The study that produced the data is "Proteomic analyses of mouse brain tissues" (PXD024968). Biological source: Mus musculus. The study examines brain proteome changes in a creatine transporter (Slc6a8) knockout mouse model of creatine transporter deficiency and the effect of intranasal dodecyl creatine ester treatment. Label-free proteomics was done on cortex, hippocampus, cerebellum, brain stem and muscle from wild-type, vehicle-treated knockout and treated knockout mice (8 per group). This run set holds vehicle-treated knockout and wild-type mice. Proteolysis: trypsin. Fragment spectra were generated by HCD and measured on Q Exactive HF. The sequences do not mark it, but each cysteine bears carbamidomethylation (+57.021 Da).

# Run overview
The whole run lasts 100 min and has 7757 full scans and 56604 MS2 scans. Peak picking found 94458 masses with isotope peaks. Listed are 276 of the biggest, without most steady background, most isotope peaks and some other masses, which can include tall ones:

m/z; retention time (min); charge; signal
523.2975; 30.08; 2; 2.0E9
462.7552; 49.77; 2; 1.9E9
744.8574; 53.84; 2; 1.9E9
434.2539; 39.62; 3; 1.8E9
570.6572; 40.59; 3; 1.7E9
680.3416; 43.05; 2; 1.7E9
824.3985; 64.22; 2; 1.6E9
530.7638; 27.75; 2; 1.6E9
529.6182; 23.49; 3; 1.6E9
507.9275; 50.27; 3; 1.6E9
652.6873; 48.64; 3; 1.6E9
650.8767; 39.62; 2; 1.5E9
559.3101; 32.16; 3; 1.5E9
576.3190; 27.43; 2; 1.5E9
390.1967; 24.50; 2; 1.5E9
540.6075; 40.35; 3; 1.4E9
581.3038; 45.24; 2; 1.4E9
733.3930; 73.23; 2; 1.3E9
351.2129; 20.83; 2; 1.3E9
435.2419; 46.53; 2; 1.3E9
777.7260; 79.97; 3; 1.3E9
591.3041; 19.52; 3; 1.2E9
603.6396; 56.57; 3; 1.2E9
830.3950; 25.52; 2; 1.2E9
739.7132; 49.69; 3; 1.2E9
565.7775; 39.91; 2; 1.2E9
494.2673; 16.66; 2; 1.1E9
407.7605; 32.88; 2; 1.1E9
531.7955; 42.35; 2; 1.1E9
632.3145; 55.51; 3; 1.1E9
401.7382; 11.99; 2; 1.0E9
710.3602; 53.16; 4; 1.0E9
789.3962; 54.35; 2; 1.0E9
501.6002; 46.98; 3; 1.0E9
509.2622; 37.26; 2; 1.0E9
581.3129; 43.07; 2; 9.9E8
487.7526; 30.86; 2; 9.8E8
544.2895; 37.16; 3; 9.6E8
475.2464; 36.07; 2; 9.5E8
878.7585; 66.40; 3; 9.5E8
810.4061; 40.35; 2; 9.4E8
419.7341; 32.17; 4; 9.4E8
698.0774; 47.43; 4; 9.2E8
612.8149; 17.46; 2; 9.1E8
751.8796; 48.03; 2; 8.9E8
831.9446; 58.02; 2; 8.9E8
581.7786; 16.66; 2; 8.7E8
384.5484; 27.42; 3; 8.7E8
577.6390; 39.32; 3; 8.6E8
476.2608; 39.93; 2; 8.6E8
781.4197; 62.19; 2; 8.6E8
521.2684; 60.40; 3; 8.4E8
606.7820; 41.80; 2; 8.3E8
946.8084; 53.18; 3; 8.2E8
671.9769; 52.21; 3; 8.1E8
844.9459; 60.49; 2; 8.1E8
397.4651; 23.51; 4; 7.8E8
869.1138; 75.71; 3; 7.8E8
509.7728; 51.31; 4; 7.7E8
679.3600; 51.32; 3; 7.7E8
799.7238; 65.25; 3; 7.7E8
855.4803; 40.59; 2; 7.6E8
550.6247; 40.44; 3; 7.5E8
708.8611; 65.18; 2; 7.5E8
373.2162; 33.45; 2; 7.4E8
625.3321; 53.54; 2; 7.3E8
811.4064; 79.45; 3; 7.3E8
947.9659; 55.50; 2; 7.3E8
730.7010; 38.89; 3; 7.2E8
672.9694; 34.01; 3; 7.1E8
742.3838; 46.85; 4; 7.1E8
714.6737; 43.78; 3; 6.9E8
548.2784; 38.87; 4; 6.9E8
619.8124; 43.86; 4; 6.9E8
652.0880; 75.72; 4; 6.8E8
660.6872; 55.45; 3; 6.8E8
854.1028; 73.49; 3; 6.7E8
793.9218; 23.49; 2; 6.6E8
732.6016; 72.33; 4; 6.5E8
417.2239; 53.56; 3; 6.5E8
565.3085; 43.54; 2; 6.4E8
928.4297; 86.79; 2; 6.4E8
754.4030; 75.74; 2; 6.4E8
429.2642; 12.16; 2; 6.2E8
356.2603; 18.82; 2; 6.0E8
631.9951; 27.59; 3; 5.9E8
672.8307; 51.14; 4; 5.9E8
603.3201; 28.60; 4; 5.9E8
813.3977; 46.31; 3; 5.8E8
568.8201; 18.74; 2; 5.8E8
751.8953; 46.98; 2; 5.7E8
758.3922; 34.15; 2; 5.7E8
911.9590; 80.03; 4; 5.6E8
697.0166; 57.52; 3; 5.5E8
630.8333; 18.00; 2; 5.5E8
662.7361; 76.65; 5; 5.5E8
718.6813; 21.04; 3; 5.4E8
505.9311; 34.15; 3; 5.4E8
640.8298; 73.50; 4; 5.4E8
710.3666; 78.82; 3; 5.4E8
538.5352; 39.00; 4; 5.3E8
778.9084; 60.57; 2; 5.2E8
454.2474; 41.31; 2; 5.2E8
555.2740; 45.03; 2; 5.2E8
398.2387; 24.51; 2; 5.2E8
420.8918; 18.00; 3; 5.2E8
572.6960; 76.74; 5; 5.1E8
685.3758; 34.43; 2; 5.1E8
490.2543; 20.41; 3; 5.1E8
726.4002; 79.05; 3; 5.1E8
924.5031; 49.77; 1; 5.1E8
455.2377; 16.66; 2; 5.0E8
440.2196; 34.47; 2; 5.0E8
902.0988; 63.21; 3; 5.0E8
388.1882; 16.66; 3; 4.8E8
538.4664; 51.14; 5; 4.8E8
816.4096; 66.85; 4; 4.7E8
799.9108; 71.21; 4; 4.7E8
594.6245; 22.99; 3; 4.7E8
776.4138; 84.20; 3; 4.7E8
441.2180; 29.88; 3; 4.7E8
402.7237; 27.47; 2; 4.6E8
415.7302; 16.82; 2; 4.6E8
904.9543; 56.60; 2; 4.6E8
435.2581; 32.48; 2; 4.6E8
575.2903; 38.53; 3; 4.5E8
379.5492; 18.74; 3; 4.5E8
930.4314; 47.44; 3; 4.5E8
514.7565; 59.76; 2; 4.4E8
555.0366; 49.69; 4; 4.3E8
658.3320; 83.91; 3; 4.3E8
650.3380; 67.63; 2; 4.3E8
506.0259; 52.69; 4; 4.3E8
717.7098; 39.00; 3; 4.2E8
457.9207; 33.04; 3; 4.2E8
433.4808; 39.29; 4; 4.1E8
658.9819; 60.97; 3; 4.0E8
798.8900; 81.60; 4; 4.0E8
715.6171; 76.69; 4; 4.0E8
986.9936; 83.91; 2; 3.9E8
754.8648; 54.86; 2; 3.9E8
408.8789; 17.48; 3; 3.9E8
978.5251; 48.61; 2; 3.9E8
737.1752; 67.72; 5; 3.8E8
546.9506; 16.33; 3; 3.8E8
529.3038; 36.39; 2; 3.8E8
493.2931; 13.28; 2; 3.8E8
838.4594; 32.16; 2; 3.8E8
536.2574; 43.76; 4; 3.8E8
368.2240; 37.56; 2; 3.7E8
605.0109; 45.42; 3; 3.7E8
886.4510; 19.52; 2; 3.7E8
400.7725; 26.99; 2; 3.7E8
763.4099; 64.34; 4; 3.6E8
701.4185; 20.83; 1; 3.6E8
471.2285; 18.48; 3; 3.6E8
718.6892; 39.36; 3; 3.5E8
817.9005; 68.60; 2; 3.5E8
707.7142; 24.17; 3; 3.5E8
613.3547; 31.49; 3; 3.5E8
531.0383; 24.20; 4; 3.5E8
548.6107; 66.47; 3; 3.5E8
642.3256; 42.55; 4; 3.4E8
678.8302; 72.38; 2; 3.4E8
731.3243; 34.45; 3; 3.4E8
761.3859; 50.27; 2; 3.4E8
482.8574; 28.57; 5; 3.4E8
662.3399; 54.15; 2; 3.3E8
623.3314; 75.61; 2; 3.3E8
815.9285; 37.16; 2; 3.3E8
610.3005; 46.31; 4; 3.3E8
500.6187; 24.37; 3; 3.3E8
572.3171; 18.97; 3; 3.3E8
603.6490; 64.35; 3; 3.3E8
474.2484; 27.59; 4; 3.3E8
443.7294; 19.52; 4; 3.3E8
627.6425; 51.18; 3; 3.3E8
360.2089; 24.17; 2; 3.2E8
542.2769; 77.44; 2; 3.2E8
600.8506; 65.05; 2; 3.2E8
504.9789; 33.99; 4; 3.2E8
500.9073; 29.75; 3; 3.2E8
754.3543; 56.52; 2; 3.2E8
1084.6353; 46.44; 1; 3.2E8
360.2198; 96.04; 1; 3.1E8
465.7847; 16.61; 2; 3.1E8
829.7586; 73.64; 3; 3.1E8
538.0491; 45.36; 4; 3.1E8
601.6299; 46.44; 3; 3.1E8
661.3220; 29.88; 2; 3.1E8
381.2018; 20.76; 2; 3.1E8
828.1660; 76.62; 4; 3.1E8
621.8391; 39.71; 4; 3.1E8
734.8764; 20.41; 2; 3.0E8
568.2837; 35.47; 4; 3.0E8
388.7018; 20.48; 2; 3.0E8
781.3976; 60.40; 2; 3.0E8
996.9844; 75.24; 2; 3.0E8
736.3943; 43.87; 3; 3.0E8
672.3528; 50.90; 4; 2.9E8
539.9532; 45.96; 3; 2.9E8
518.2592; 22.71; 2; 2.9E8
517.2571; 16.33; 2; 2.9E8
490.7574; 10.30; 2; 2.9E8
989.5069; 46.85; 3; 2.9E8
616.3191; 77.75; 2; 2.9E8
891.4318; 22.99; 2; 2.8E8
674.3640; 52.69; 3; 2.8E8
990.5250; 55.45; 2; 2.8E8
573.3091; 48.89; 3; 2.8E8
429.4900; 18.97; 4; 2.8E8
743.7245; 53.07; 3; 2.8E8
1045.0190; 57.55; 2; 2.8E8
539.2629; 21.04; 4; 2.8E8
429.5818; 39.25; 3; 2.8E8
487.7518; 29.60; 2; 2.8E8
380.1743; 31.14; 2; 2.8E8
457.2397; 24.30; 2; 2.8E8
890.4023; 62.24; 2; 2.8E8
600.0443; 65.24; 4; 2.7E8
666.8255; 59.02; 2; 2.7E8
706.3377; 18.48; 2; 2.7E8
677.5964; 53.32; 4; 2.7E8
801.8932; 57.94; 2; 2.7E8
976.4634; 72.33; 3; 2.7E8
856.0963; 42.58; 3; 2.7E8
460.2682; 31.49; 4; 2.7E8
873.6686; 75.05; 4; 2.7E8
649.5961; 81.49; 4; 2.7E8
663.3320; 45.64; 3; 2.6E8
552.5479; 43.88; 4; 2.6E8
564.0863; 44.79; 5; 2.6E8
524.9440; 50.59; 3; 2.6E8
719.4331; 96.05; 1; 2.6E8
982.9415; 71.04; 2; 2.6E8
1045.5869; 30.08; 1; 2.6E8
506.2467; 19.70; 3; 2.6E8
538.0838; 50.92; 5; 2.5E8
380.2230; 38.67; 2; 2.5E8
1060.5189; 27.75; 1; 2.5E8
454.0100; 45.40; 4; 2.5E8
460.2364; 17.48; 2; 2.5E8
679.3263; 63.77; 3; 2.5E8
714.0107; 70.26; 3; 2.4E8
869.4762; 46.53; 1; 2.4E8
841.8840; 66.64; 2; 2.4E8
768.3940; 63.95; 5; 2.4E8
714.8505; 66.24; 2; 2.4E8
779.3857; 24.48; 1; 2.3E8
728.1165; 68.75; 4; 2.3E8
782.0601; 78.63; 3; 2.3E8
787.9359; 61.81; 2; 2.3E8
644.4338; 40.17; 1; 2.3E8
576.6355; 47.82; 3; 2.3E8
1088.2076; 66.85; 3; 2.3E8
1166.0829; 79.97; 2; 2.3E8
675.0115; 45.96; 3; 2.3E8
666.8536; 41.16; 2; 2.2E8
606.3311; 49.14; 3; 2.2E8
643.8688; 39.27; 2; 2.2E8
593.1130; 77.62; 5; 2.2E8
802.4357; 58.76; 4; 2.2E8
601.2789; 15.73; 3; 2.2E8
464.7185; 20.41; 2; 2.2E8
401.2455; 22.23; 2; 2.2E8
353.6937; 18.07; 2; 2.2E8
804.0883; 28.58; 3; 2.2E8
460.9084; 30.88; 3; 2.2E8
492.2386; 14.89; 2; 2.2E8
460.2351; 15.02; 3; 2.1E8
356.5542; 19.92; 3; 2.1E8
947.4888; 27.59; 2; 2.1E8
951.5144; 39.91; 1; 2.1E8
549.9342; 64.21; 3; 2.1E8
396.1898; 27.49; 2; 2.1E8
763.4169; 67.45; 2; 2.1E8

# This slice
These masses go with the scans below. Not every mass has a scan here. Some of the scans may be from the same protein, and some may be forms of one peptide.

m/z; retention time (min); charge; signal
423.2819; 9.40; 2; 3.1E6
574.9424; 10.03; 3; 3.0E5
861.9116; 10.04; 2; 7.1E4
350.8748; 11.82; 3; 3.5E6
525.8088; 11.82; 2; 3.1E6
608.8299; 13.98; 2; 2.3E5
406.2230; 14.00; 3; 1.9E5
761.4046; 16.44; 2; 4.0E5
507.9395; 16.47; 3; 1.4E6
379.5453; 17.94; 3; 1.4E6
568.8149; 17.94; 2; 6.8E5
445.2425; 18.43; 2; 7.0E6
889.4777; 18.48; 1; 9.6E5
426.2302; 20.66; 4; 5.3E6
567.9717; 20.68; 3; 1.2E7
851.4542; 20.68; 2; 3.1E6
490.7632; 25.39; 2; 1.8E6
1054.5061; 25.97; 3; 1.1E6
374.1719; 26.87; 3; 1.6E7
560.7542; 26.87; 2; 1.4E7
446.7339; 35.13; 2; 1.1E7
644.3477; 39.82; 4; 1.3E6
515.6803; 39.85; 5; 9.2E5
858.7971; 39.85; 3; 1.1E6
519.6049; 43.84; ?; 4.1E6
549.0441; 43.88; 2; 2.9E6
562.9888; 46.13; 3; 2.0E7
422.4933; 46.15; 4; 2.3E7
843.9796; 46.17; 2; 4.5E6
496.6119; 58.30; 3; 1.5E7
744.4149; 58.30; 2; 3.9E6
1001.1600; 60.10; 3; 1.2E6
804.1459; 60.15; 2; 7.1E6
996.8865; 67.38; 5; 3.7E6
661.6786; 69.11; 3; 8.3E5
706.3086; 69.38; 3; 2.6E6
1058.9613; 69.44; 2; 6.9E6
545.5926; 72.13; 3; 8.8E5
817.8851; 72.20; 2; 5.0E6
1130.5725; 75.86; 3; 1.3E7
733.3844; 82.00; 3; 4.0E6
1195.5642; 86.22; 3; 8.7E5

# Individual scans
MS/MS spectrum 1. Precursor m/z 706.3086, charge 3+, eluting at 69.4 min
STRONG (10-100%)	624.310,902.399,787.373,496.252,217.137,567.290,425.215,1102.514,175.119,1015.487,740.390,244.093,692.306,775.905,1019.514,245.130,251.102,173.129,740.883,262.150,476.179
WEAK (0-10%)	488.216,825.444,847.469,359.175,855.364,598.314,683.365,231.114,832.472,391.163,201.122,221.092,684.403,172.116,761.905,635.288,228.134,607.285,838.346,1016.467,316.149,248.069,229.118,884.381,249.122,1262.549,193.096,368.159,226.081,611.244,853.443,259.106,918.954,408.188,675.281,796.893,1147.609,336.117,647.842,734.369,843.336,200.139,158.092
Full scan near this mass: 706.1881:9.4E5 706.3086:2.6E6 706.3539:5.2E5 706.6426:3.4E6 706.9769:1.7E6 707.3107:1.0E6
Marked peaks:
| m/z | ion |
|---|---|
| 175.119 | y1 +R |
| 262.150 | y2 +S |
| 425.215 | y3 +Y |
| 496.252 | y4 +A |
| 567.290 | y5 +A |
| 624.310 | y6 +G |
| 787.373 | y7 +Y |
| 902.399 | y8 +D |
| 1015.487 | y9 +L |
| 1102.514 | y10 +S |
| 1262.549 | y11 +C |
| 245.130 | b2 +MI |
| 359.175 | b3 +N |
| 488.216 | b4 +E |
| 635.288 | b5 +F |
| 692.306 | b6 +G |
| 855.364 | b7 +Y |
| 158.092 | y1-NH3 |
| 408.188 | y3-NH3 |
| 607.285 | y6-NH3 |
| 884.381 | y8-H2O |
| 675.281 | b6-NH3 |
| 838.346 | b7-NH3 |
| 217.137 | a2 |
| 173.129 | int. SL-CO |
| 193.096 | int. GY-CO |
| 200.139 | int. IN-CO |
| 201.122 | int. SL |
| 221.092 | int. GY |
| 226.081 | int. NE-H2O |
| 228.134 | int. IN |
| 229.118 | int. LD |
| 244.093 | int. NE |
| 248.069 | int. CS |
| 251.102 | int. YS |
| 316.149 | int. SLD |
| 336.117 | int. DYG |
| 368.159 | int. FGY |
| 391.163 | int. NEF |
| 476.179 | int. CSLD |
Top hit: MINEFGYCSLDYGAAYSR, firm

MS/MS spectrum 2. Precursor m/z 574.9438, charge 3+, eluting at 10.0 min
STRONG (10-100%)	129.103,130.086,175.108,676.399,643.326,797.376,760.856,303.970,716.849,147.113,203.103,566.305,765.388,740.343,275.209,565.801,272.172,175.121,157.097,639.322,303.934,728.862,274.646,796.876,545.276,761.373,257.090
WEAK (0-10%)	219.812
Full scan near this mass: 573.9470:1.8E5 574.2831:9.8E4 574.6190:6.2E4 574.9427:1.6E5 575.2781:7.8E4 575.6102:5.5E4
Marked peaks:
| m/z | ion |
|---|---|
| 147.113 | y1 +K |
| 275.209 | y2 +K |
| 676.399 | y6 |
| 565.801 | y10 2+ |
| 639.322 | y11 2+ +M(+15.99) |
| 760.856 | y13 2+ +DQ |
| 203.103 | b2 +TT |
| 129.103 | y1-H2O |
| 130.086 | y1-NH3 |
| 728.862 | y13-CH4SO 2+ |
| 175.108 | a2 |
| 566.305 | y10 2+ M+1 |
Top hit: TTDQM(+15.99)GM(+15.99)HISSQVKK, good

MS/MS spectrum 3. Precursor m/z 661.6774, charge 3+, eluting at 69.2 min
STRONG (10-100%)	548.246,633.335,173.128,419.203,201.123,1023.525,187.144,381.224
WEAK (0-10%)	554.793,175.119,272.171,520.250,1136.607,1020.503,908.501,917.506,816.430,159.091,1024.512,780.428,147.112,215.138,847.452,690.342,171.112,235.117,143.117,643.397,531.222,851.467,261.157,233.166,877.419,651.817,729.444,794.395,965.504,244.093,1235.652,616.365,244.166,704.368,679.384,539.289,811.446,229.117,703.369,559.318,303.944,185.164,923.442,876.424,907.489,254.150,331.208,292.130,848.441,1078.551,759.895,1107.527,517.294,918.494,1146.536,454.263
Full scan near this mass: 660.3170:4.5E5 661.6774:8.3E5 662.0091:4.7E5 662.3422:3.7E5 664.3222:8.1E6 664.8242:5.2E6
Marked peaks:
| m/z | ion |
|---|---|
| 147.112 | y1 +K |
| 381.224 | y3 +PH |
| 679.384 | y6 +GQL |
| 780.428 | y7 +T |
| 851.467 | y8 +A |
| 908.501 | y9 +G |
| 1023.525 | y10 +D |
| 1136.607 | y11 +I |
| 1235.652 | y12 +V |
| 201.123 | b2 +SI |
| 254.150 | b3-H2O |
| 454.263 | b5-H2O |
| 173.128 | a2 |
| 244.166 | a3 |
| 244.093 | int. DGA |
Top hit: SIATVEM(+15.99)VIDGATGQLPHK, firm

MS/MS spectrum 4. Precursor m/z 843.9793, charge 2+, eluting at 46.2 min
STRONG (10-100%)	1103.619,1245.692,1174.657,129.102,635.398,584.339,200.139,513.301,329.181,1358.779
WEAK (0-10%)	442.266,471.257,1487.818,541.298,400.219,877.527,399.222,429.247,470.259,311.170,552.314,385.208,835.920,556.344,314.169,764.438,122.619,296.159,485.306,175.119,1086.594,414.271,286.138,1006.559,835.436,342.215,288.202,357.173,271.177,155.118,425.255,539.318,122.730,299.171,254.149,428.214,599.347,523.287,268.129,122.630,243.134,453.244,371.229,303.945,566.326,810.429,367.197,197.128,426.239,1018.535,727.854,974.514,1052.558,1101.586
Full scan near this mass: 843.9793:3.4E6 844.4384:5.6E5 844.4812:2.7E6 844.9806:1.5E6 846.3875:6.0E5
Marked peaks:
| m/z | ion |
|---|---|
| 175.119 | y1 +R |
| 288.202 | y2 +L |
| 635.398 | y5 +PLH |
| 764.438 | y6 +E |
| 877.527 | y7 +L |
| 1006.559 | y8 +E |
| 1103.619 | y9 +P |
| 552.314 | y9 2+ |
| 1174.657 | y10 +A |
| 1245.692 | y11 +A |
| 1358.779 | y12 +I |
| 1487.818 | y13 +E |
| 200.139 | b2 +AK |
| 329.181 | b3 +E |
| 442.266 | b4 +I |
| 513.301 | b5 +A |
| 584.339 | b6 +A |
| 810.429 | b8 +PE |
| 1052.558 | b10 +LE |
| 271.177 | y2-NH3 |
| 1086.594 | y9-NH3 |
| 311.170 | b3-H2O |
| 566.326 | b6-H2O |
| 414.271 | a4 |
| 485.306 | a5 |
| 556.344 | a6 |
| 243.134 | int. EI |
| 296.159 | int. EIA-H2O |
| 314.169 | int. EIA |
| 371.229 | int. KEI |
| 385.208 | int. EIAA |
Top hit: AKEIAAPELEPLHLR, firm

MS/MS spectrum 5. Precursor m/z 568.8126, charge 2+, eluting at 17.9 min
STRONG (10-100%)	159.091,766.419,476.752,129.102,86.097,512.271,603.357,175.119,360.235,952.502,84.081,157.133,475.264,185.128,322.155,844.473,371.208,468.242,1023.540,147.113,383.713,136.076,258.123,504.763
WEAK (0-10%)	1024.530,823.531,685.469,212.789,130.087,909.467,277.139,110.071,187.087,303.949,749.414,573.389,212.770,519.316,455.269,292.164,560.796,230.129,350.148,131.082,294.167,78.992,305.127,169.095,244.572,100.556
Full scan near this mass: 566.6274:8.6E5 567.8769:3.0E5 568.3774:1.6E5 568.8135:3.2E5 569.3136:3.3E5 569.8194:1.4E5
Marked peaks:
| m/z | ion |
|---|---|
| 175.119 | y1 +R |
| 360.235 | y3 +GK |
| 475.264 | y4 +D |
| 603.357 | y5 +K |
| 766.419 | y6 +Y |
| 383.713 | y6 2+ |
| 952.502 | y7 +W |
| 476.752 | y7 2+ |
| 1023.540 | y8 +A |
| 512.271 | y8 2+ |
| 185.128 | b2 +IA |
| 371.208 | b3 +W |
| 468.242 | y7-NH3 2+ |
| 157.133 | a2 |
| 230.129 | int. AW-CO |
| 258.123 | int. AW |
| 292.164 | int. YK |
| 322.155 | int. WY-CO |
| 350.148 | int. WY |
| 84.081 | imm. K-NH3 |
| 86.097 | imm. L/I |
| 136.076 | imm. Y |
| 159.091 | imm. W |
Top hit: IAWYKDGKR, firm

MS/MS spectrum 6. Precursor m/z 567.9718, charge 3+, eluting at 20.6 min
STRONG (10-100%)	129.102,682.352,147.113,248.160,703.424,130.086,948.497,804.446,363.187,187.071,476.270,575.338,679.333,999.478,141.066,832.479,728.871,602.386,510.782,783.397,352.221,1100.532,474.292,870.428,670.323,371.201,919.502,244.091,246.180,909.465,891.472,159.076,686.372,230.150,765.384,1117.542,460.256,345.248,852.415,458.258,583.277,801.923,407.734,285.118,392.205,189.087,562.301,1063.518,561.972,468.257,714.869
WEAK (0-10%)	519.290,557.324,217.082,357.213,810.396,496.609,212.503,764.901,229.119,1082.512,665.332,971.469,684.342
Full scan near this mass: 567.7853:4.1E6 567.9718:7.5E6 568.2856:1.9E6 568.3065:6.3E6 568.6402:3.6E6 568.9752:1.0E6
Marked peaks:
| m/z | ion |
|---|---|
| 147.113 | y1 +K |
| 246.180 | y2 +V |
| 345.248 | y3 +V |
| 474.292 | y4 +E |
| 602.386 | y5 +K |
| 703.424 | y6 +T |
| 352.221 | y6 2+ |
| 832.479 | y7 +E |
| 919.502 | y8 +S |
| 460.256 | y8 2+ |
| 510.782 | y9 2+ +T |
| 496.609 | y13 3+ |
| 801.923 | y14 2+ +D |
| 371.201 | b3 +VDR |
| 468.257 | b4 +P |
| 682.352 | b6 +VD |
| 783.397 | b7 +T |
| 392.205 | b7 2+ |
| 870.428 | b8 +S |
| 999.478 | b9 +E |
| 1100.532 | b10 +T |
| 679.333 | b12 2+ +KE |
| 728.871 | b13 2+ +V |
| 129.102 | y1-H2O |
| 130.086 | y1-NH3 |
| 407.734 | y7-H2O 2+ |
| 665.332 | b6-NH3 |
| 765.384 | b7-H2O |
| 852.415 | b8-H2O |
| 1082.512 | b10-H2O |
| 670.323 | b12-H2O 2+ |
| 561.972 | parent-H2O 3+ |
| 562.301 | parent-NH3 3+ |
| 189.087 | int. TS |
| 217.082 | int. DT |
| 229.119 | int. EV |
| 230.150 | int. TK |
| 357.213 | int. KEV |
| 458.258 | int. TKEV |
Top hit: VDRPVDTSETKEVVK, firm
Probably co-isolated: ADGSTQVIDTK, 2+, precursor 567.79. Ions: b2 187.071, b3 244.091, y2 248.160, y3 363.187, y4 476.270, y5 575.338, y7 804.446, y8 891.472, y9 948.497

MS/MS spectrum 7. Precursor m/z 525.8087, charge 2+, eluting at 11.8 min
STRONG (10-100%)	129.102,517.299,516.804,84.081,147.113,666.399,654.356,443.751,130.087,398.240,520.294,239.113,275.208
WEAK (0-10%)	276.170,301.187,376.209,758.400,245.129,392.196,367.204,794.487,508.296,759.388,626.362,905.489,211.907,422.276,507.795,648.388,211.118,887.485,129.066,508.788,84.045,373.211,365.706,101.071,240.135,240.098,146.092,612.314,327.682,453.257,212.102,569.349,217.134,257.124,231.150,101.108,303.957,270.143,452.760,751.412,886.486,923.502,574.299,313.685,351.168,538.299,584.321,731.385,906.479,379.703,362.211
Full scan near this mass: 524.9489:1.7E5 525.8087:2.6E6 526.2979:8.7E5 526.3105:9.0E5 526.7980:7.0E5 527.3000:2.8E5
Marked peaks:
| m/z | ion |
|---|---|
| 147.113 | y1 +K |
| 275.208 | y2 +K |
| 422.276 | y3 +F |
| 569.349 | y4 +F |
| 666.399 | y5 +P |
| 794.487 | y6 +K |
| 257.124 | b2 +QQ |
| 452.760 | b7 2+ |
| 129.102 | y1-H2O |
| 130.087 | y1-NH3 |
| 453.257 | y7-NH3 2+ |
| 239.113 | b2-H2O |
| 240.098 | b2-NH3 |
| 367.204 | b3-H2O |
| 612.314 | b5-NH3 |
| 758.400 | b6-H2O |
| 759.388 | b6-NH3 |
| 379.703 | b6-H2O 2+ |
| 886.486 | b7-H2O |
| 887.485 | b7-NH3 |
| 443.751 | b7-H2O 2+ |
| 101.071 | a1 |
| 516.804 | parent-H2O 2+ |
| 517.299 | parent-NH3 2+ |
| 217.134 | int. PF-CO |
| 245.129 | int. PF |
| 276.170 | int. FK |
| 392.196 | int. PFF |
| 520.294 | int. KPFF |
| 84.045 | imm. Q-NH3 |
| 84.081 | imm. K-NH3 |
| 101.108 | imm. K |
Top hit: QQKPFFKK, firm
Probably co-isolated: ASERPLPPGK, 2+, precursor 526.30. Ions: y3 301.187, y4 398.240, b6 654.356, b7 751.412, b9 905.489

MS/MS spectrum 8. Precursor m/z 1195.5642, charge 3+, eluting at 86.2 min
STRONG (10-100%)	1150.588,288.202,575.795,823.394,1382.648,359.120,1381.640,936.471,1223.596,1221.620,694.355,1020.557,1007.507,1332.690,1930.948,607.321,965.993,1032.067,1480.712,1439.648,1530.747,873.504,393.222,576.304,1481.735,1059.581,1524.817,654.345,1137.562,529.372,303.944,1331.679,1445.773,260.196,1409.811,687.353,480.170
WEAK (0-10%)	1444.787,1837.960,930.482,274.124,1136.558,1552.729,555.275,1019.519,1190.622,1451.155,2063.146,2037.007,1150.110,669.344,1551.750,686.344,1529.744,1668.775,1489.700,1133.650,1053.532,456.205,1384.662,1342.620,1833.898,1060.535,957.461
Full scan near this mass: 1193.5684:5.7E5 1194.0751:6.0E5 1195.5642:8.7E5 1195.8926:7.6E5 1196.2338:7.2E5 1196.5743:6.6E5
Marked peaks:
| m/z | ion |
|---|---|
| 288.202 | y2 +IR |
| 607.321 | y5 +GFD |
| 694.355 | y6 +S |
| 823.394 | y7 +E |
| 936.471 | y8 +I |
| 1007.507 | y9 +A |
| 1136.558 | y10 +E |
| 1223.596 | y11 +S |
| 1439.648 | y13 +SE |
| 1552.729 | y14 +I |
| 687.353 | b6 |
| 1381.640 | b25 2+ |
| 1489.700 | b27 2+ +ES |
| 669.344 | b6-H2O |
| 1137.562 | y10 M+1 |
Top hit: TTLEELLEEDGEEKMAVDISESEAIESGFDIR, good

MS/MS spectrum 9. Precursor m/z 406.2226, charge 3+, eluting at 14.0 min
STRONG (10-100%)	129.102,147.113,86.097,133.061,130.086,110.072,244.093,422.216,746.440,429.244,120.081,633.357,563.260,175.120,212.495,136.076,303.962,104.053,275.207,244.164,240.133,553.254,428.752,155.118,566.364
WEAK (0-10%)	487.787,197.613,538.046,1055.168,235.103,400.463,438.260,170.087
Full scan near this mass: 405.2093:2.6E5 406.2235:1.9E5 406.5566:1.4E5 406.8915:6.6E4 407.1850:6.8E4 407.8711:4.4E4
Marked peaks:
| m/z | ion |
|---|---|
| 147.113 | y1 +K |
| 275.207 | y2 +K |
| 633.357 | y5 +TQE |
| 746.440 | y6 +I |
| 244.093 | b2 +DQ |
| 129.102 | y1-H2O |
| 130.086 | y1-NH3 |
| 428.752 | y7-H2O 2+ |
| 429.244 | y7-NH3 2+ |
| 86.097 | imm. L/I |
Top hit: DQVQITQEKK, firm

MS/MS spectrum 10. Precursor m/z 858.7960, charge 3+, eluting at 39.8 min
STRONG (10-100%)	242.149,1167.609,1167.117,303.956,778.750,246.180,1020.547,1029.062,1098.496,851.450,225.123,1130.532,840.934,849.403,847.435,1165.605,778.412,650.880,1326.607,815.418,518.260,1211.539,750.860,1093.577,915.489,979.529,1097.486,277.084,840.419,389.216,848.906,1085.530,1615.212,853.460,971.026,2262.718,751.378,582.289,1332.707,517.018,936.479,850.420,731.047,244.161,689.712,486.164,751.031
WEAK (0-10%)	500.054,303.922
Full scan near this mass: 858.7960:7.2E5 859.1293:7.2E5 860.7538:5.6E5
Marked peaks:
| m/z | ion |
|---|---|
| 246.180 | y2 +VK |
| 1020.547 | y9 |
| 851.450 | y15 2+ |
| 915.489 | y16 2+ +K |
| 979.529 | y17 2+ +Q |
| 1029.062 | y18 2+ +V |
| 1093.577 | y19 2+ +E |
| 1167.117 | y20 2+ +F |
| 778.412 | y20 3+ |
| 242.149 | b2 +LQ |
| 389.216 | b3 +F |
| 518.260 | b4 +E |
| 936.479 | b16 2+ |
| 971.026 | y17-NH3 2+ |
| 225.123 | b2-NH3 |
| 778.750 | y20 3+ M+1 |
| 1167.609 | y20 2+ M+1 |
Top hit: LQFEVQKVDRPVDTSETKEVVK, good

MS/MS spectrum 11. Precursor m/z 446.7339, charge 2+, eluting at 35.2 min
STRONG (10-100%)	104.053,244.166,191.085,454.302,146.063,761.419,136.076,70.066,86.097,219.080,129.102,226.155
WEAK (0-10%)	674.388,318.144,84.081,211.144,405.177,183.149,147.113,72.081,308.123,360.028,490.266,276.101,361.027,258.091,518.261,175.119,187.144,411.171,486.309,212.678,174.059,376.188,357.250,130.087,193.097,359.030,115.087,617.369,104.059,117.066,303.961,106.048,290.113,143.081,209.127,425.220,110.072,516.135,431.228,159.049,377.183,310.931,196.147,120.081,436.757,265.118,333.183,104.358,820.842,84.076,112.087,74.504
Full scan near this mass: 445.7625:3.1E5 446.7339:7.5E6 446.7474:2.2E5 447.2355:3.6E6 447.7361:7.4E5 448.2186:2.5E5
Marked peaks:
| m/z | ion |
|---|---|
| 147.113 | y1 +K |
| 244.166 | y2 +P |
| 357.250 | y3 +L |
| 454.302 | y4 +P |
| 617.369 | y5 +Y |
| 674.388 | y6 +G |
| 761.419 | y7 +S |
| 219.080 | b2 +MS |
| 276.101 | b3 +G |
| 129.102 | y1-H2O |
| 130.087 | y1-NH3 |
| 226.155 | y2-H2O |
| 258.091 | b3-H2O |
| 191.085 | a2 |
| 183.149 | int. PL-CO |
| 211.144 | int. PL |
| 290.113 | int. SGY-H2O |
| 308.123 | int. SGY |
| 318.144 | int. GYP |
| 405.177 | int. SGYP |
| 431.228 | int. GYPL |
| 70.066 | imm. P |
| 84.081 | imm. K-NH3 |
| 86.097 | imm. L/I |
| 104.053 | imm. M |
| 136.076 | imm. Y |
Top hit: MSGYPLPK, firm

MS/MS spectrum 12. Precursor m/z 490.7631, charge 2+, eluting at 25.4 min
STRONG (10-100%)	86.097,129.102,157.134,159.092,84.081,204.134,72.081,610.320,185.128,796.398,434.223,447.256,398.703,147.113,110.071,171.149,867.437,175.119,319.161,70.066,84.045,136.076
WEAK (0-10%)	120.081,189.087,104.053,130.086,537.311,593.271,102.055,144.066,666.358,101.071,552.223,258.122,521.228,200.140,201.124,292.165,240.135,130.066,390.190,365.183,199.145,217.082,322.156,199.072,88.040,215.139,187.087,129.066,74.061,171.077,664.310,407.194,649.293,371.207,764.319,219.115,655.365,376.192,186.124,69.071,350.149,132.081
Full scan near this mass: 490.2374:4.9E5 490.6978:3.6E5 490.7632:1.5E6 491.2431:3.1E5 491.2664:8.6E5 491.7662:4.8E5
Relative to scan 5, this peptide measures about 156.10 Da lighter. Recurring here: that scan's b2 and b3. Shifted by that mass: scan 5's y3 to 204.134 (y2 here), y4 to 319.161 (y3 here), y5 to 447.256 (y4 here), y6 to 610.320 (y5 here), y7 to 796.398 (y6 here).
Marked peaks:
| m/z | ion |
|---|---|
| 147.113 | y1 +K |
| 204.134 | y2 +G |
| 319.161 | y3 +D |
| 447.256 | y4 +K |
| 610.320 | y5 +Y |
| 796.398 | y6 +W |
| 398.703 | y6 2+ |
| 867.437 | y7 +A |
| 434.223 | y7 2+ |
| 185.128 | b2 +IA |
| 371.207 | b3 +W |
| 129.102 | y1-H2O |
| 130.086 | y1-NH3 |
| 186.124 | y2-H2O |
| 390.190 | y6-NH3 2+ |
| 157.134 | a2 |
| 258.122 | int. AW |
| 292.165 | int. YK |
| 322.156 | int. WY-CO |
| 350.149 | int. WY |
| 407.194 | int. YKD |
| 593.271 | int. WYKD |
| 84.081 | imm. K-NH3 |
| 86.097 | imm. L/I |
| 88.040 | imm. D |
| 136.076 | imm. Y |
| 159.092 | imm. W |
Top hit: IAWYKDGK, firm

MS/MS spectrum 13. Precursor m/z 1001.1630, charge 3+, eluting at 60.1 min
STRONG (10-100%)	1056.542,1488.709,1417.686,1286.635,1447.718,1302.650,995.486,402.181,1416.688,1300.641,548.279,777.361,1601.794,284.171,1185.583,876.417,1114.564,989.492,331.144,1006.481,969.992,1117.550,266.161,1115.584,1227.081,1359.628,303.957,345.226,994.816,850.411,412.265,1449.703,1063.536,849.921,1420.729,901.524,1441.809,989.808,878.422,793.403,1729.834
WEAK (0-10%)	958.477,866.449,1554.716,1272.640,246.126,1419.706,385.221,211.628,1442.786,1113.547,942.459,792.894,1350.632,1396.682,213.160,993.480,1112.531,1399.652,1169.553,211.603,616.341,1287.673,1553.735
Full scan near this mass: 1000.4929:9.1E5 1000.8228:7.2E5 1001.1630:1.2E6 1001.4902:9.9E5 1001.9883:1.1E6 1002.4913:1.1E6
Marked peaks:
| m/z | ion |
|---|---|
| 284.171 | y2 +HK |
| 385.221 | y3 +T |
| 548.279 | y4 +Y |
| 777.361 | y6 +ND |
| 876.417 | y7 +V |
| 989.492 | y8 +I |
| 1117.550 | y9 +Q |
| 1302.650 | y11 +GQ |
| 1416.688 | y12 +N |
| 1553.735 | y13 +H |
| 412.265 | b4 |
| 866.449 | b8 |
| 1114.564 | b10 +TF |
| 1300.641 | b11 +W |
| 1447.718 | b12 +F |
| 792.894 | b13 2+ +H |
| 849.921 | b14 2+ +N |
| 878.422 | b15 2+ +G |
| 942.459 | b16 2+ +Q |
| 1006.481 | b17 2+ +Q |
| 1227.081 | b21 2+ |
| 266.161 | y2-H2O |
| 1399.652 | y12-NH3 |
| 1350.632 | b23-NH3 2+ |
| 994.816 | parent-H2O 3+ |
| 1417.686 | y12 M+1 |
Top hit: VVGRPMPETFWFHNGQQIVNDYTHK selected as M+1, firm

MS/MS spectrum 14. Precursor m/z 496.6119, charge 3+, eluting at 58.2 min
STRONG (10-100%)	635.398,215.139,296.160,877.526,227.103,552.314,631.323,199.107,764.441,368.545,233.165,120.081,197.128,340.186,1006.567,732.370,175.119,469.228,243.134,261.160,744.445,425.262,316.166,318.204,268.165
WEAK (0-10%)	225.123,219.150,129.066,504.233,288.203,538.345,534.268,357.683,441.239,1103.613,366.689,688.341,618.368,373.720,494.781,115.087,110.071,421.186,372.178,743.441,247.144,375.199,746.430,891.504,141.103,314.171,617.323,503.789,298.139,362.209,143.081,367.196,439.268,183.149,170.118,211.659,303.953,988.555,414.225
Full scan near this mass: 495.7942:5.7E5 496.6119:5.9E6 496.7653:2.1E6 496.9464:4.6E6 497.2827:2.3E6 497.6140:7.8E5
Against scan 4, the neutral mass is about 199.13 Da lighter. Shared peaks include scan 4's y1, y2, y5, y6, y7, y8, y9 and y9 2+. Moved by the same mass: that scan's b4 to 243.134 (b2 here), b5 to 314.171 (b3 here).
Marked peaks:
| m/z | ion |
|---|---|
| 175.119 | y1 +R |
| 288.203 | y2 +L |
| 425.262 | y3 +H |
| 538.345 | y4 +L |
| 635.398 | y5 +P |
| 318.204 | y5 2+ |
| 764.441 | y6 +E |
| 877.526 | y7 +L |
| 439.268 | y7 2+ |
| 1006.567 | y8 +E |
| 503.789 | y8 2+ |
| 1103.613 | y9 +P |
| 552.314 | y9 2+ |
| 243.134 | b2 +EI |
| 314.171 | b3 +A |
| 261.160 | y4-NH3 2+ |
| 618.368 | y5-NH3 |
| 746.430 | y6-H2O |
| 373.720 | y6-H2O 2+ |
| 988.555 | y8-H2O |
| 494.781 | y8-H2O 2+ |
| 225.123 | b2-H2O |
| 296.160 | b3-H2O |
| 367.196 | b4-H2O |
| 215.139 | a2 |
| 115.087 | int. AA-CO |
| 143.081 | int. AA |
| 199.107 | int. PE-CO |
| 227.103 | int. PE |
| 298.139 | int. APE |
| 340.186 | int. PEL |
| 372.178 | int. ELE |
| 469.228 | int. PELE |
| 110.071 | imm. H |
Top hit: EIAAPELEPLHLR, firm
Probably co-isolated: FLTPLMDR, 2+, precursor 496.76. Ions: b3 362.209, y3 421.186, y4 534.268, y5 631.323, y6 732.370

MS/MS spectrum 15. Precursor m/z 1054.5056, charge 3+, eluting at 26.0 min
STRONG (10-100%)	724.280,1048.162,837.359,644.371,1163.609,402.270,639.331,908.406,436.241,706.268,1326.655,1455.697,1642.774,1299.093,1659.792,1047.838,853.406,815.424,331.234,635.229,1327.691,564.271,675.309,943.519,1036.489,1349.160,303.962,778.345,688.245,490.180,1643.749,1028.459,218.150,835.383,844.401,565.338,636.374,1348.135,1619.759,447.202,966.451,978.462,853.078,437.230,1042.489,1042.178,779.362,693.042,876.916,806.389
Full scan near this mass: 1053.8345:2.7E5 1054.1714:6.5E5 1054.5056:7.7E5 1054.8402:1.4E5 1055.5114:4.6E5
Marked peaks:
| m/z | ion |
|---|---|
| 436.241 | y4 |
| 815.424 | y7 +EHI |
| 943.519 | y8 +K |
| 1163.609 | y10 +GY |
| 1326.655 | y11 +Y |
| 1455.697 | y12 +E |
| 1348.135 | y23 2+ |
| 978.462 | y25 3+ +TH |
| 564.271 | b5 |
| 447.202 | b4-H2O |
| 675.309 | b6-H2O |
| 1028.459 | b9-H2O |
| 908.406 | b16-H2O 2+ |
| 1047.838 | parent-H2O 3+ |
| 1048.162 | parent-NH3 3+ |
Top hit: EPTHVEESHSQQTTLEYGYKEHISTTK selected as M+2, good

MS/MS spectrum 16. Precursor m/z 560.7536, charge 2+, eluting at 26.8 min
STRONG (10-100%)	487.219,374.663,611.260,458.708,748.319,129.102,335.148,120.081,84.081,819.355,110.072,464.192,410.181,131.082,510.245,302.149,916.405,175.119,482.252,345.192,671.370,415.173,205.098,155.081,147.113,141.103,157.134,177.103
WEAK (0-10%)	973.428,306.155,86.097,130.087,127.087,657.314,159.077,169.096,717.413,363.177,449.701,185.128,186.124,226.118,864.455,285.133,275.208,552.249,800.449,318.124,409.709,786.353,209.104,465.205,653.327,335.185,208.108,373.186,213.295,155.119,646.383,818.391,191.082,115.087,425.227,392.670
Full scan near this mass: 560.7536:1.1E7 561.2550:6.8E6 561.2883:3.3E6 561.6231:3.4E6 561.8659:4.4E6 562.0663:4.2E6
Marked peaks:
| m/z | ion |
|---|---|
| 175.119 | y1 +R |
| 335.148 | y2 +C |
| 464.192 | y3 +E |
| 611.260 | y4 +F |
| 748.319 | y5 +H |
| 374.663 | y5 2+ |
| 819.355 | y6 +A |
| 410.181 | y6 2+ |
| 916.405 | y7 +P |
| 458.708 | y7 2+ |
| 973.428 | y8 +G |
| 487.219 | y8 2+ |
| 205.098 | b2 +FG |
| 302.149 | b3 +P |
| 373.186 | b4 +A |
| 510.245 | b5 +H |
| 657.314 | b6 +F |
| 786.353 | b7 +E |
| 318.124 | y2-NH3 |
| 449.701 | y7-H2O 2+ |
| 177.103 | a2 |
| 345.192 | a4 |
| 482.252 | a5 |
| 127.087 | int. GP-CO |
| 141.103 | int. PA-CO |
| 155.081 | int. GP |
| 169.096 | int. PA |
| 209.104 | int. AH |
| 226.118 | int. GPA |
| 285.133 | int. HF |
| 306.155 | int. PAH |
| 363.177 | int. GPAH |
| 110.072 | imm. H |
| 120.081 | imm. F |
Top hit: FGPAHFECR, firm

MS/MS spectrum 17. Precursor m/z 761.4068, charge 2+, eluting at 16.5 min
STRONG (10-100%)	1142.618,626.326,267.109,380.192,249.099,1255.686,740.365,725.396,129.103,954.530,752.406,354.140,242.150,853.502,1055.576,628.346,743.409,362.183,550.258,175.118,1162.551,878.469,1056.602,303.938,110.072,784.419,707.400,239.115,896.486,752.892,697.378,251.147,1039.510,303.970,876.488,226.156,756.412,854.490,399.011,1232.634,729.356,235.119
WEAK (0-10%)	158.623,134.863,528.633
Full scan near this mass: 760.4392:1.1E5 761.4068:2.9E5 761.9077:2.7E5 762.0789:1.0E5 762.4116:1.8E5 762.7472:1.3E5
Marked peaks:
| m/z | ion |
|---|---|
| 175.118 | y1 +R |
| 626.326 | y5 |
| 725.396 | y6 +V |
| 853.502 | y7 +K |
| 954.530 | y8 +T |
| 1055.576 | y9 +T |
| 1142.618 | y10 +S |
| 1255.686 | y11 +I |
| 628.346 | y11 2+ |
| 267.109 | b2 +EH |
| 380.192 | b3 +I |
| 896.486 | b8 |
| 249.099 | b2-H2O |
| 362.183 | b3-H2O |
| 550.258 | b5-H2O |
| 878.469 | b8-H2O |
| 1232.634 | b11-H2O |
| 239.115 | a2 |
| 752.406 | parent-H2O 2+ |
| 752.892 | parent-NH3 2+ |
| 110.072 | imm. H |
Top hit: EHISTTKVPEQPR, firm

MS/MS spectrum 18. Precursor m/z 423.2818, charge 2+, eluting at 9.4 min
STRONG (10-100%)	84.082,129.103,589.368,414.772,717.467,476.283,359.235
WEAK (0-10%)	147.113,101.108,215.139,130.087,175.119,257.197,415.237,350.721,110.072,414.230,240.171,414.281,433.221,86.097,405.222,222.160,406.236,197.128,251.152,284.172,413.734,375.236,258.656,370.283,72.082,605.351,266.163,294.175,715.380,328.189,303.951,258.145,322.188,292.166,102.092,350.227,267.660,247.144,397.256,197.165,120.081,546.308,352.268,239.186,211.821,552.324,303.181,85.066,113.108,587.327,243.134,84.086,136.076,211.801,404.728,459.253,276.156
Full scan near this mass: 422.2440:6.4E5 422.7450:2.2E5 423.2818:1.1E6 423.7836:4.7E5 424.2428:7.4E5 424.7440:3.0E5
Marked peaks:
| m/z | ion |
|---|---|
| 175.119 | y1 +R |
| 375.236 | y3 +SL |
| 476.283 | y4 +T |
| 589.368 | y5 +L |
| 717.467 | y6 +K |
| 359.235 | y6 2+ |
| 257.197 | b2 +KK |
| 370.283 | b3 +L |
| 459.253 | y4-NH3 |
| 350.227 | y6-H2O 2+ |
| 350.721 | y6-NH3 2+ |
| 239.186 | b2-H2O |
| 240.171 | b2-NH3 |
| 352.268 | b3-H2O |
| 101.108 | a1 |
| 414.281 | parent-H2O 2+ |
| 414.772 | parent-NH3 2+ |
| 84.082 | imm. K-NH3 |
| 86.097 | imm. L/I |
Top hit: KKLTSLR, firm

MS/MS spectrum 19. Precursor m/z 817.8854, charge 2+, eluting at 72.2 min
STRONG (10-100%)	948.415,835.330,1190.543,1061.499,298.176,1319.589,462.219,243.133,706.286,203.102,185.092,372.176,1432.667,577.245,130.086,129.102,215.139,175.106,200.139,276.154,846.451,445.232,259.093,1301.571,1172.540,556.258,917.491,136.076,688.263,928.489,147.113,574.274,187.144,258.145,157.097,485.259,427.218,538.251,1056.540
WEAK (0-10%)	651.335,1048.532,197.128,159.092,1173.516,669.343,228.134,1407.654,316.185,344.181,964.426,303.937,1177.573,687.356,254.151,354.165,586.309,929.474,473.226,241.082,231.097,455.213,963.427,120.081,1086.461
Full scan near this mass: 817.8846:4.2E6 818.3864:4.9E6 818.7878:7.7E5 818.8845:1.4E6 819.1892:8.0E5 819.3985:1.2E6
Marked peaks:
| m/z | ion |
|---|---|
| 147.113 | y1 +K |
| 276.154 | y2 +E |
| 462.219 | y4 +GE |
| 577.245 | y5 +D |
| 706.286 | y6 +E |
| 835.330 | y7 +E |
| 948.415 | y8 +L |
| 1061.499 | y9 +L |
| 1190.543 | y10 +E |
| 1319.589 | y11 +E |
| 1432.667 | y12 +L |
| 203.102 | b2 +TT |
| 316.185 | b3 +L |
| 445.232 | b4 +E |
| 574.274 | b5 +E |
| 687.356 | b6 +L |
| 929.474 | b8 +LE |
| 129.102 | y1-H2O |
| 130.086 | y1-NH3 |
| 258.145 | y2-H2O |
| 1172.540 | y10-H2O |
| 1173.516 | y10-NH3 |
| 1301.571 | y11-H2O |
| 185.092 | b2-H2O |
| 298.176 | b3-H2O |
| 427.218 | b4-H2O |
| 556.258 | b5-H2O |
| 669.343 | b6-H2O |
| 175.106 | a2 |
| 187.144 | int. TL-CO |
| 197.128 | int. TL-H2O |
| 215.139 | int. TL |
| 231.097 | int. EE-CO |
| 241.082 | int. EE-H2O |
| 243.133 | int. LE |
| 259.093 | int. EE |
| 344.181 | int. TLE |
| 354.165 | int. LEE-H2O |
| 372.176 | int. LEE |
| 473.226 | int. TLEE |
| 485.259 | int. LEEL |
Top hit: TTLEELLEEDGEEK, firm
Probably co-isolated: NLTEEMAGLDETIAK, 2+, precursor 817.90. Ions: b2 228.134, y8 846.451, y9 917.491, y10 1048.532, y11 1177.573

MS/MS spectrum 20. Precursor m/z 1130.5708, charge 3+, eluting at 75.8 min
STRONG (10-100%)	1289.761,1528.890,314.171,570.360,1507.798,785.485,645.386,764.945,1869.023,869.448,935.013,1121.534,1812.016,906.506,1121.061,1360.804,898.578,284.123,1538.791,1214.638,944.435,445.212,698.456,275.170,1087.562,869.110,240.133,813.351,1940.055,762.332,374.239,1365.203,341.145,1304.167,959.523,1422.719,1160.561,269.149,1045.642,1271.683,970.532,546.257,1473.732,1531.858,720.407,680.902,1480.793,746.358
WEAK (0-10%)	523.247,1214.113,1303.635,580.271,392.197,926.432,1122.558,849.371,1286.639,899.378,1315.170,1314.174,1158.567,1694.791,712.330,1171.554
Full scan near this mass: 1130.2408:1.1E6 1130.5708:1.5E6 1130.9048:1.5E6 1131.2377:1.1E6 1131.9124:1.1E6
Marked peaks:
| m/z | ion |
|---|---|
| 275.170 | y2 +QK |
| 374.239 | y3 +V |
| 570.360 | y5 +PV |
| 698.456 | y6 +K |
| 785.485 | y7 +S |
| 898.578 | y8 +I |
| 1045.642 | y9 +F |
| 1289.761 | y11 +PF |
| 645.386 | y11 2+ |
| 1360.804 | y12 +A |
| 680.902 | y12 2+ |
| 1528.890 | y14 +PA |
| 764.945 | y14 2+ |
| 1812.016 | y17 +PGE |
| 906.506 | y17 2+ |
| 1869.023 | y18 +G |
| 935.013 | y18 2+ |
| 1940.055 | y19 +A |
| 970.532 | y19 2+ |
| 1214.113 | y23 2+ |
| 1314.174 | y25 2+ +SI |
| 314.171 | b3 +DVV |
| 445.212 | b4 +M |
| 546.257 | b5 +T |
| 762.332 | b7 +DT |
| 849.371 | b8 +S |
| 944.435 | b9-H2O |
| 240.133 | int. PAA |
| 284.123 | int. PGE |
| 341.145 | int. GPGE |
| 392.197 | int. PFF |
| 523.247 | int. PGEPAA |
| 720.407 | int. PFFISK |
Top hit: DVVMTDTSITEEQAGPGEPAAPFFISKPVVQK selected as M+1, tentative; or DVVMTDTSITEEQ(+0.98)AGPGEPAAPFFISKPVVQK, tentative

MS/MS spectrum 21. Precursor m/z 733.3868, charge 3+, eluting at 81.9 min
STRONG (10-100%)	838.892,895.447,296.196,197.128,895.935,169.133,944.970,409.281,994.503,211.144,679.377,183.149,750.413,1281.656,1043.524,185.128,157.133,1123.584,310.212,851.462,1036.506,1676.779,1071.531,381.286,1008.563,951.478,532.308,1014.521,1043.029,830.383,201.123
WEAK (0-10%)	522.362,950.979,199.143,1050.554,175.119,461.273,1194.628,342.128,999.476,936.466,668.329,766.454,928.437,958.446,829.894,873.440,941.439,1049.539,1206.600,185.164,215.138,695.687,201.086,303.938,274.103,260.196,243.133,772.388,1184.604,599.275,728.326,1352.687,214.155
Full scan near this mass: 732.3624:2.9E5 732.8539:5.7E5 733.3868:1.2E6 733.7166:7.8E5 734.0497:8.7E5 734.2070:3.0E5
Marked peaks: nothing assigned
Top hit: no peptide assigned

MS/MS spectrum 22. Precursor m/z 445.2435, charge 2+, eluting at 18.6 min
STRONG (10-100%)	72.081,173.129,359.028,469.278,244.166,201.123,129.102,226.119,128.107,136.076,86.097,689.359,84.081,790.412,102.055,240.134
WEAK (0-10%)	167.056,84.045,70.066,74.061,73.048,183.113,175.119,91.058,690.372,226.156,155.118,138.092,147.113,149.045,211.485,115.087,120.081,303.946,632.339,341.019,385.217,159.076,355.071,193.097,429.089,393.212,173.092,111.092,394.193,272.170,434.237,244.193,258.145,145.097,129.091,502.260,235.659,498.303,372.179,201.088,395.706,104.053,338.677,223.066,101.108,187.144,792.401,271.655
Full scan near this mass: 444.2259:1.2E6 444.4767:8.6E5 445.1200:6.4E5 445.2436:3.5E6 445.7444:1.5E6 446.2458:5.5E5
Marked peaks:
| m/z | ion |
|---|---|
| 147.113 | y1 +K |
| 244.166 | y2 +P |
| 469.278 | y4 +PQ |
| 632.339 | y5 +Y |
| 689.359 | y6 +G |
| 790.412 | y7 +T |
| 395.706 | y7 2+ |
| 201.123 | b2 +VT |
| 258.145 | b3 +G |
| 129.102 | y1-H2O |
| 226.156 | y2-H2O |
| 183.113 | b2-H2O |
| 240.134 | b3-H2O |
| 173.129 | a2 |
| 159.076 | int. TG |
| 226.119 | int. PQ |
| 70.066 | imm. P |
| 72.081 | imm. V |
| 74.061 | imm. T |
| 84.045 | imm. Q-NH3 |
| 84.081 | imm. K-NH3 |
| 101.108 | imm. K |
| 136.076 | imm. Y |
Top hit: VTGYPQPK, firm

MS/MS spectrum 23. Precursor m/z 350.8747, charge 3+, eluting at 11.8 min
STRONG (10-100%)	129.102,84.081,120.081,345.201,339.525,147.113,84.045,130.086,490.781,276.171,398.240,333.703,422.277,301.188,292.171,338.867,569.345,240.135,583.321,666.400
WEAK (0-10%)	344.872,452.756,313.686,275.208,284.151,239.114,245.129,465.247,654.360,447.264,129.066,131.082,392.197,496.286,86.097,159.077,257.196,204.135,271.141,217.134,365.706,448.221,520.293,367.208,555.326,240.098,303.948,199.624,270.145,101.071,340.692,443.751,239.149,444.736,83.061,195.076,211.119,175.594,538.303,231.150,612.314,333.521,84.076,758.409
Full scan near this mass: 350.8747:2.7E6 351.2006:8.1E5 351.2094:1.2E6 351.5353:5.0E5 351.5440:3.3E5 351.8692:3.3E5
Same neutral mass as scan 7, at another charge and at about the same time. Shared peaks include scan 7's b7 2+, y1, y2, y3, y4 and y5.
Marked peaks:
| m/z | ion |
|---|---|
| 147.113 | y1 +K |
| 275.208 | y2 +K |
| 422.277 | y3 +F |
| 569.345 | y4 +F |
| 666.400 | y5 +P |
| 333.703 | y5 2+ |
| 452.756 | b7 2+ |
| 129.102 | y1-H2O |
| 130.086 | y1-NH3 |
| 257.196 | y2-H2O |
| 239.114 | b2-H2O |
| 240.098 | b2-NH3 |
| 367.208 | b3-H2O |
| 465.247 | b4-NH3 |
| 612.314 | b5-NH3 |
| 443.751 | b7-H2O 2+ |
| 101.071 | a1 |
| 344.872 | parent-H2O 3+ |
| 345.201 | parent-NH3 3+ |
| 392.197 | int. PFF |
| 520.293 | int. KPFF |
| 84.045 | imm. Q-NH3 |
| 84.081 | imm. K-NH3 |
| 120.081 | imm. F |
Top hit: QQKPFFKK, firm

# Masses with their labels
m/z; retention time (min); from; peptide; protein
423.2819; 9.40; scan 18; KKLTSLR; Ttn
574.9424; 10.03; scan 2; TTDQM(+15.99)GM(+15.99)HISSQVKK; Ttn
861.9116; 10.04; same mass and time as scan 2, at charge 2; TTDQM(+15.99)GM(+15.99)HISSQVKK; Ttn
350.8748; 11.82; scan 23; QQKPFFKK; Ttn
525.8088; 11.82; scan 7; QQKPFFKK; Ttn
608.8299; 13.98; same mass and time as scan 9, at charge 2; DQVQITQEKK; Ttn
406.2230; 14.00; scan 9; DQVQITQEKK; Ttn
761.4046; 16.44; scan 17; EHISTTKVPEQPR; Ttn
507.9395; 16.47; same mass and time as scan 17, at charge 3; EHISTTKVPEQPR; Ttn
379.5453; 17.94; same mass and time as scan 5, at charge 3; IAWYKDGKR; Ttn
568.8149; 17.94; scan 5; IAWYKDGKR; Ttn
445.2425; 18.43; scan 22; VTGYPQPK; Ttn
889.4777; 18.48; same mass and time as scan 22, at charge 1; VTGYPQPK; Ttn
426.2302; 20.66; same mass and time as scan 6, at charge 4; VDRPVDTSETKEVVK; Ttn
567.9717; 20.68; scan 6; VDRPVDTSETKEVVK; Ttn
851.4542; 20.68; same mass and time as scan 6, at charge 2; VDRPVDTSETKEVVK; Ttn
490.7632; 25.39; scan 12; IAWYKDGK; Ttn
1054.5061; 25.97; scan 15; EPTHVEESHSQQTTLEYGYKEHISTTK selected as M+2; Ttn
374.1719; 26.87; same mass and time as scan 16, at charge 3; FGPAHFECR; Ttn
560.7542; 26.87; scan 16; FGPAHFECR; Ttn
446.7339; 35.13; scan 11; MSGYPLPK; Ttn
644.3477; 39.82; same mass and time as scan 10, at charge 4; LQFEVQKVDRPVDTSETKEVVK; Ttn
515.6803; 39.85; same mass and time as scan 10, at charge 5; LQFEVQKVDRPVDTSETKEVVK; Ttn
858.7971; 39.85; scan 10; LQFEVQKVDRPVDTSETKEVVK; Ttn
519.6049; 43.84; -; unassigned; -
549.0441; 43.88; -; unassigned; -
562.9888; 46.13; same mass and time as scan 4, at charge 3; AKEIAAPELEPLHLR; Ttn
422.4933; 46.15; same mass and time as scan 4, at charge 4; AKEIAAPELEPLHLR; Ttn
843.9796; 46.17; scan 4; AKEIAAPELEPLHLR; Ttn
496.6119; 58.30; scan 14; EIAAPELEPLHLR; Ttn
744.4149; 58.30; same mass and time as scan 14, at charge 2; EIAAPELEPLHLR; Ttn
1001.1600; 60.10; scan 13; VVGRPMPETFWFHNGQQIVNDYTHK selected as M+1; Ttn
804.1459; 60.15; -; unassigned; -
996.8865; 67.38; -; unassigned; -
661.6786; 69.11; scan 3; SIATVEM(+15.99)VIDGATGQLPHK; Ttn
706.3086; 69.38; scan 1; MINEFGYCSLDYGAAYSR; Ttn
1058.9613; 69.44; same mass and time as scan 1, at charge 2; MINEFGYCSLDYGAAYSR; Ttn
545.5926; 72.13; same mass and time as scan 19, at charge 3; TTLEELLEEDGEEK; Ttn
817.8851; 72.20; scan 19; TTLEELLEEDGEEK; Ttn
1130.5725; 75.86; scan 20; DVVMTDTSITEEQAGPGEPAAPFFISKPVVQK selected as M+1 (uncertain); Ttn
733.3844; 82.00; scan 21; unassigned; -
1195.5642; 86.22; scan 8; TTLEELLEEDGEEKMAVDISESEAIESGFDIR; Ttn

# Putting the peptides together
- Scans 1, 2, 3, 4, 5, 6, 7, 8, 9, 10, 11, 12, 13, 14, 15, 16, 17, 18, 19, 20, 22 and 23: 21 peptides of Titin (Ttn, A2ASS6). These scans cover residues 233-251, 639-648, 720-752, 780-794, 1063-1094, 1267-1298, 1316-1332, 1486-1510, 1675-1689, 1706-1719, 1723-1731, 1759-1776, 1870-1877 and 1963-1984 of its 35213 residues.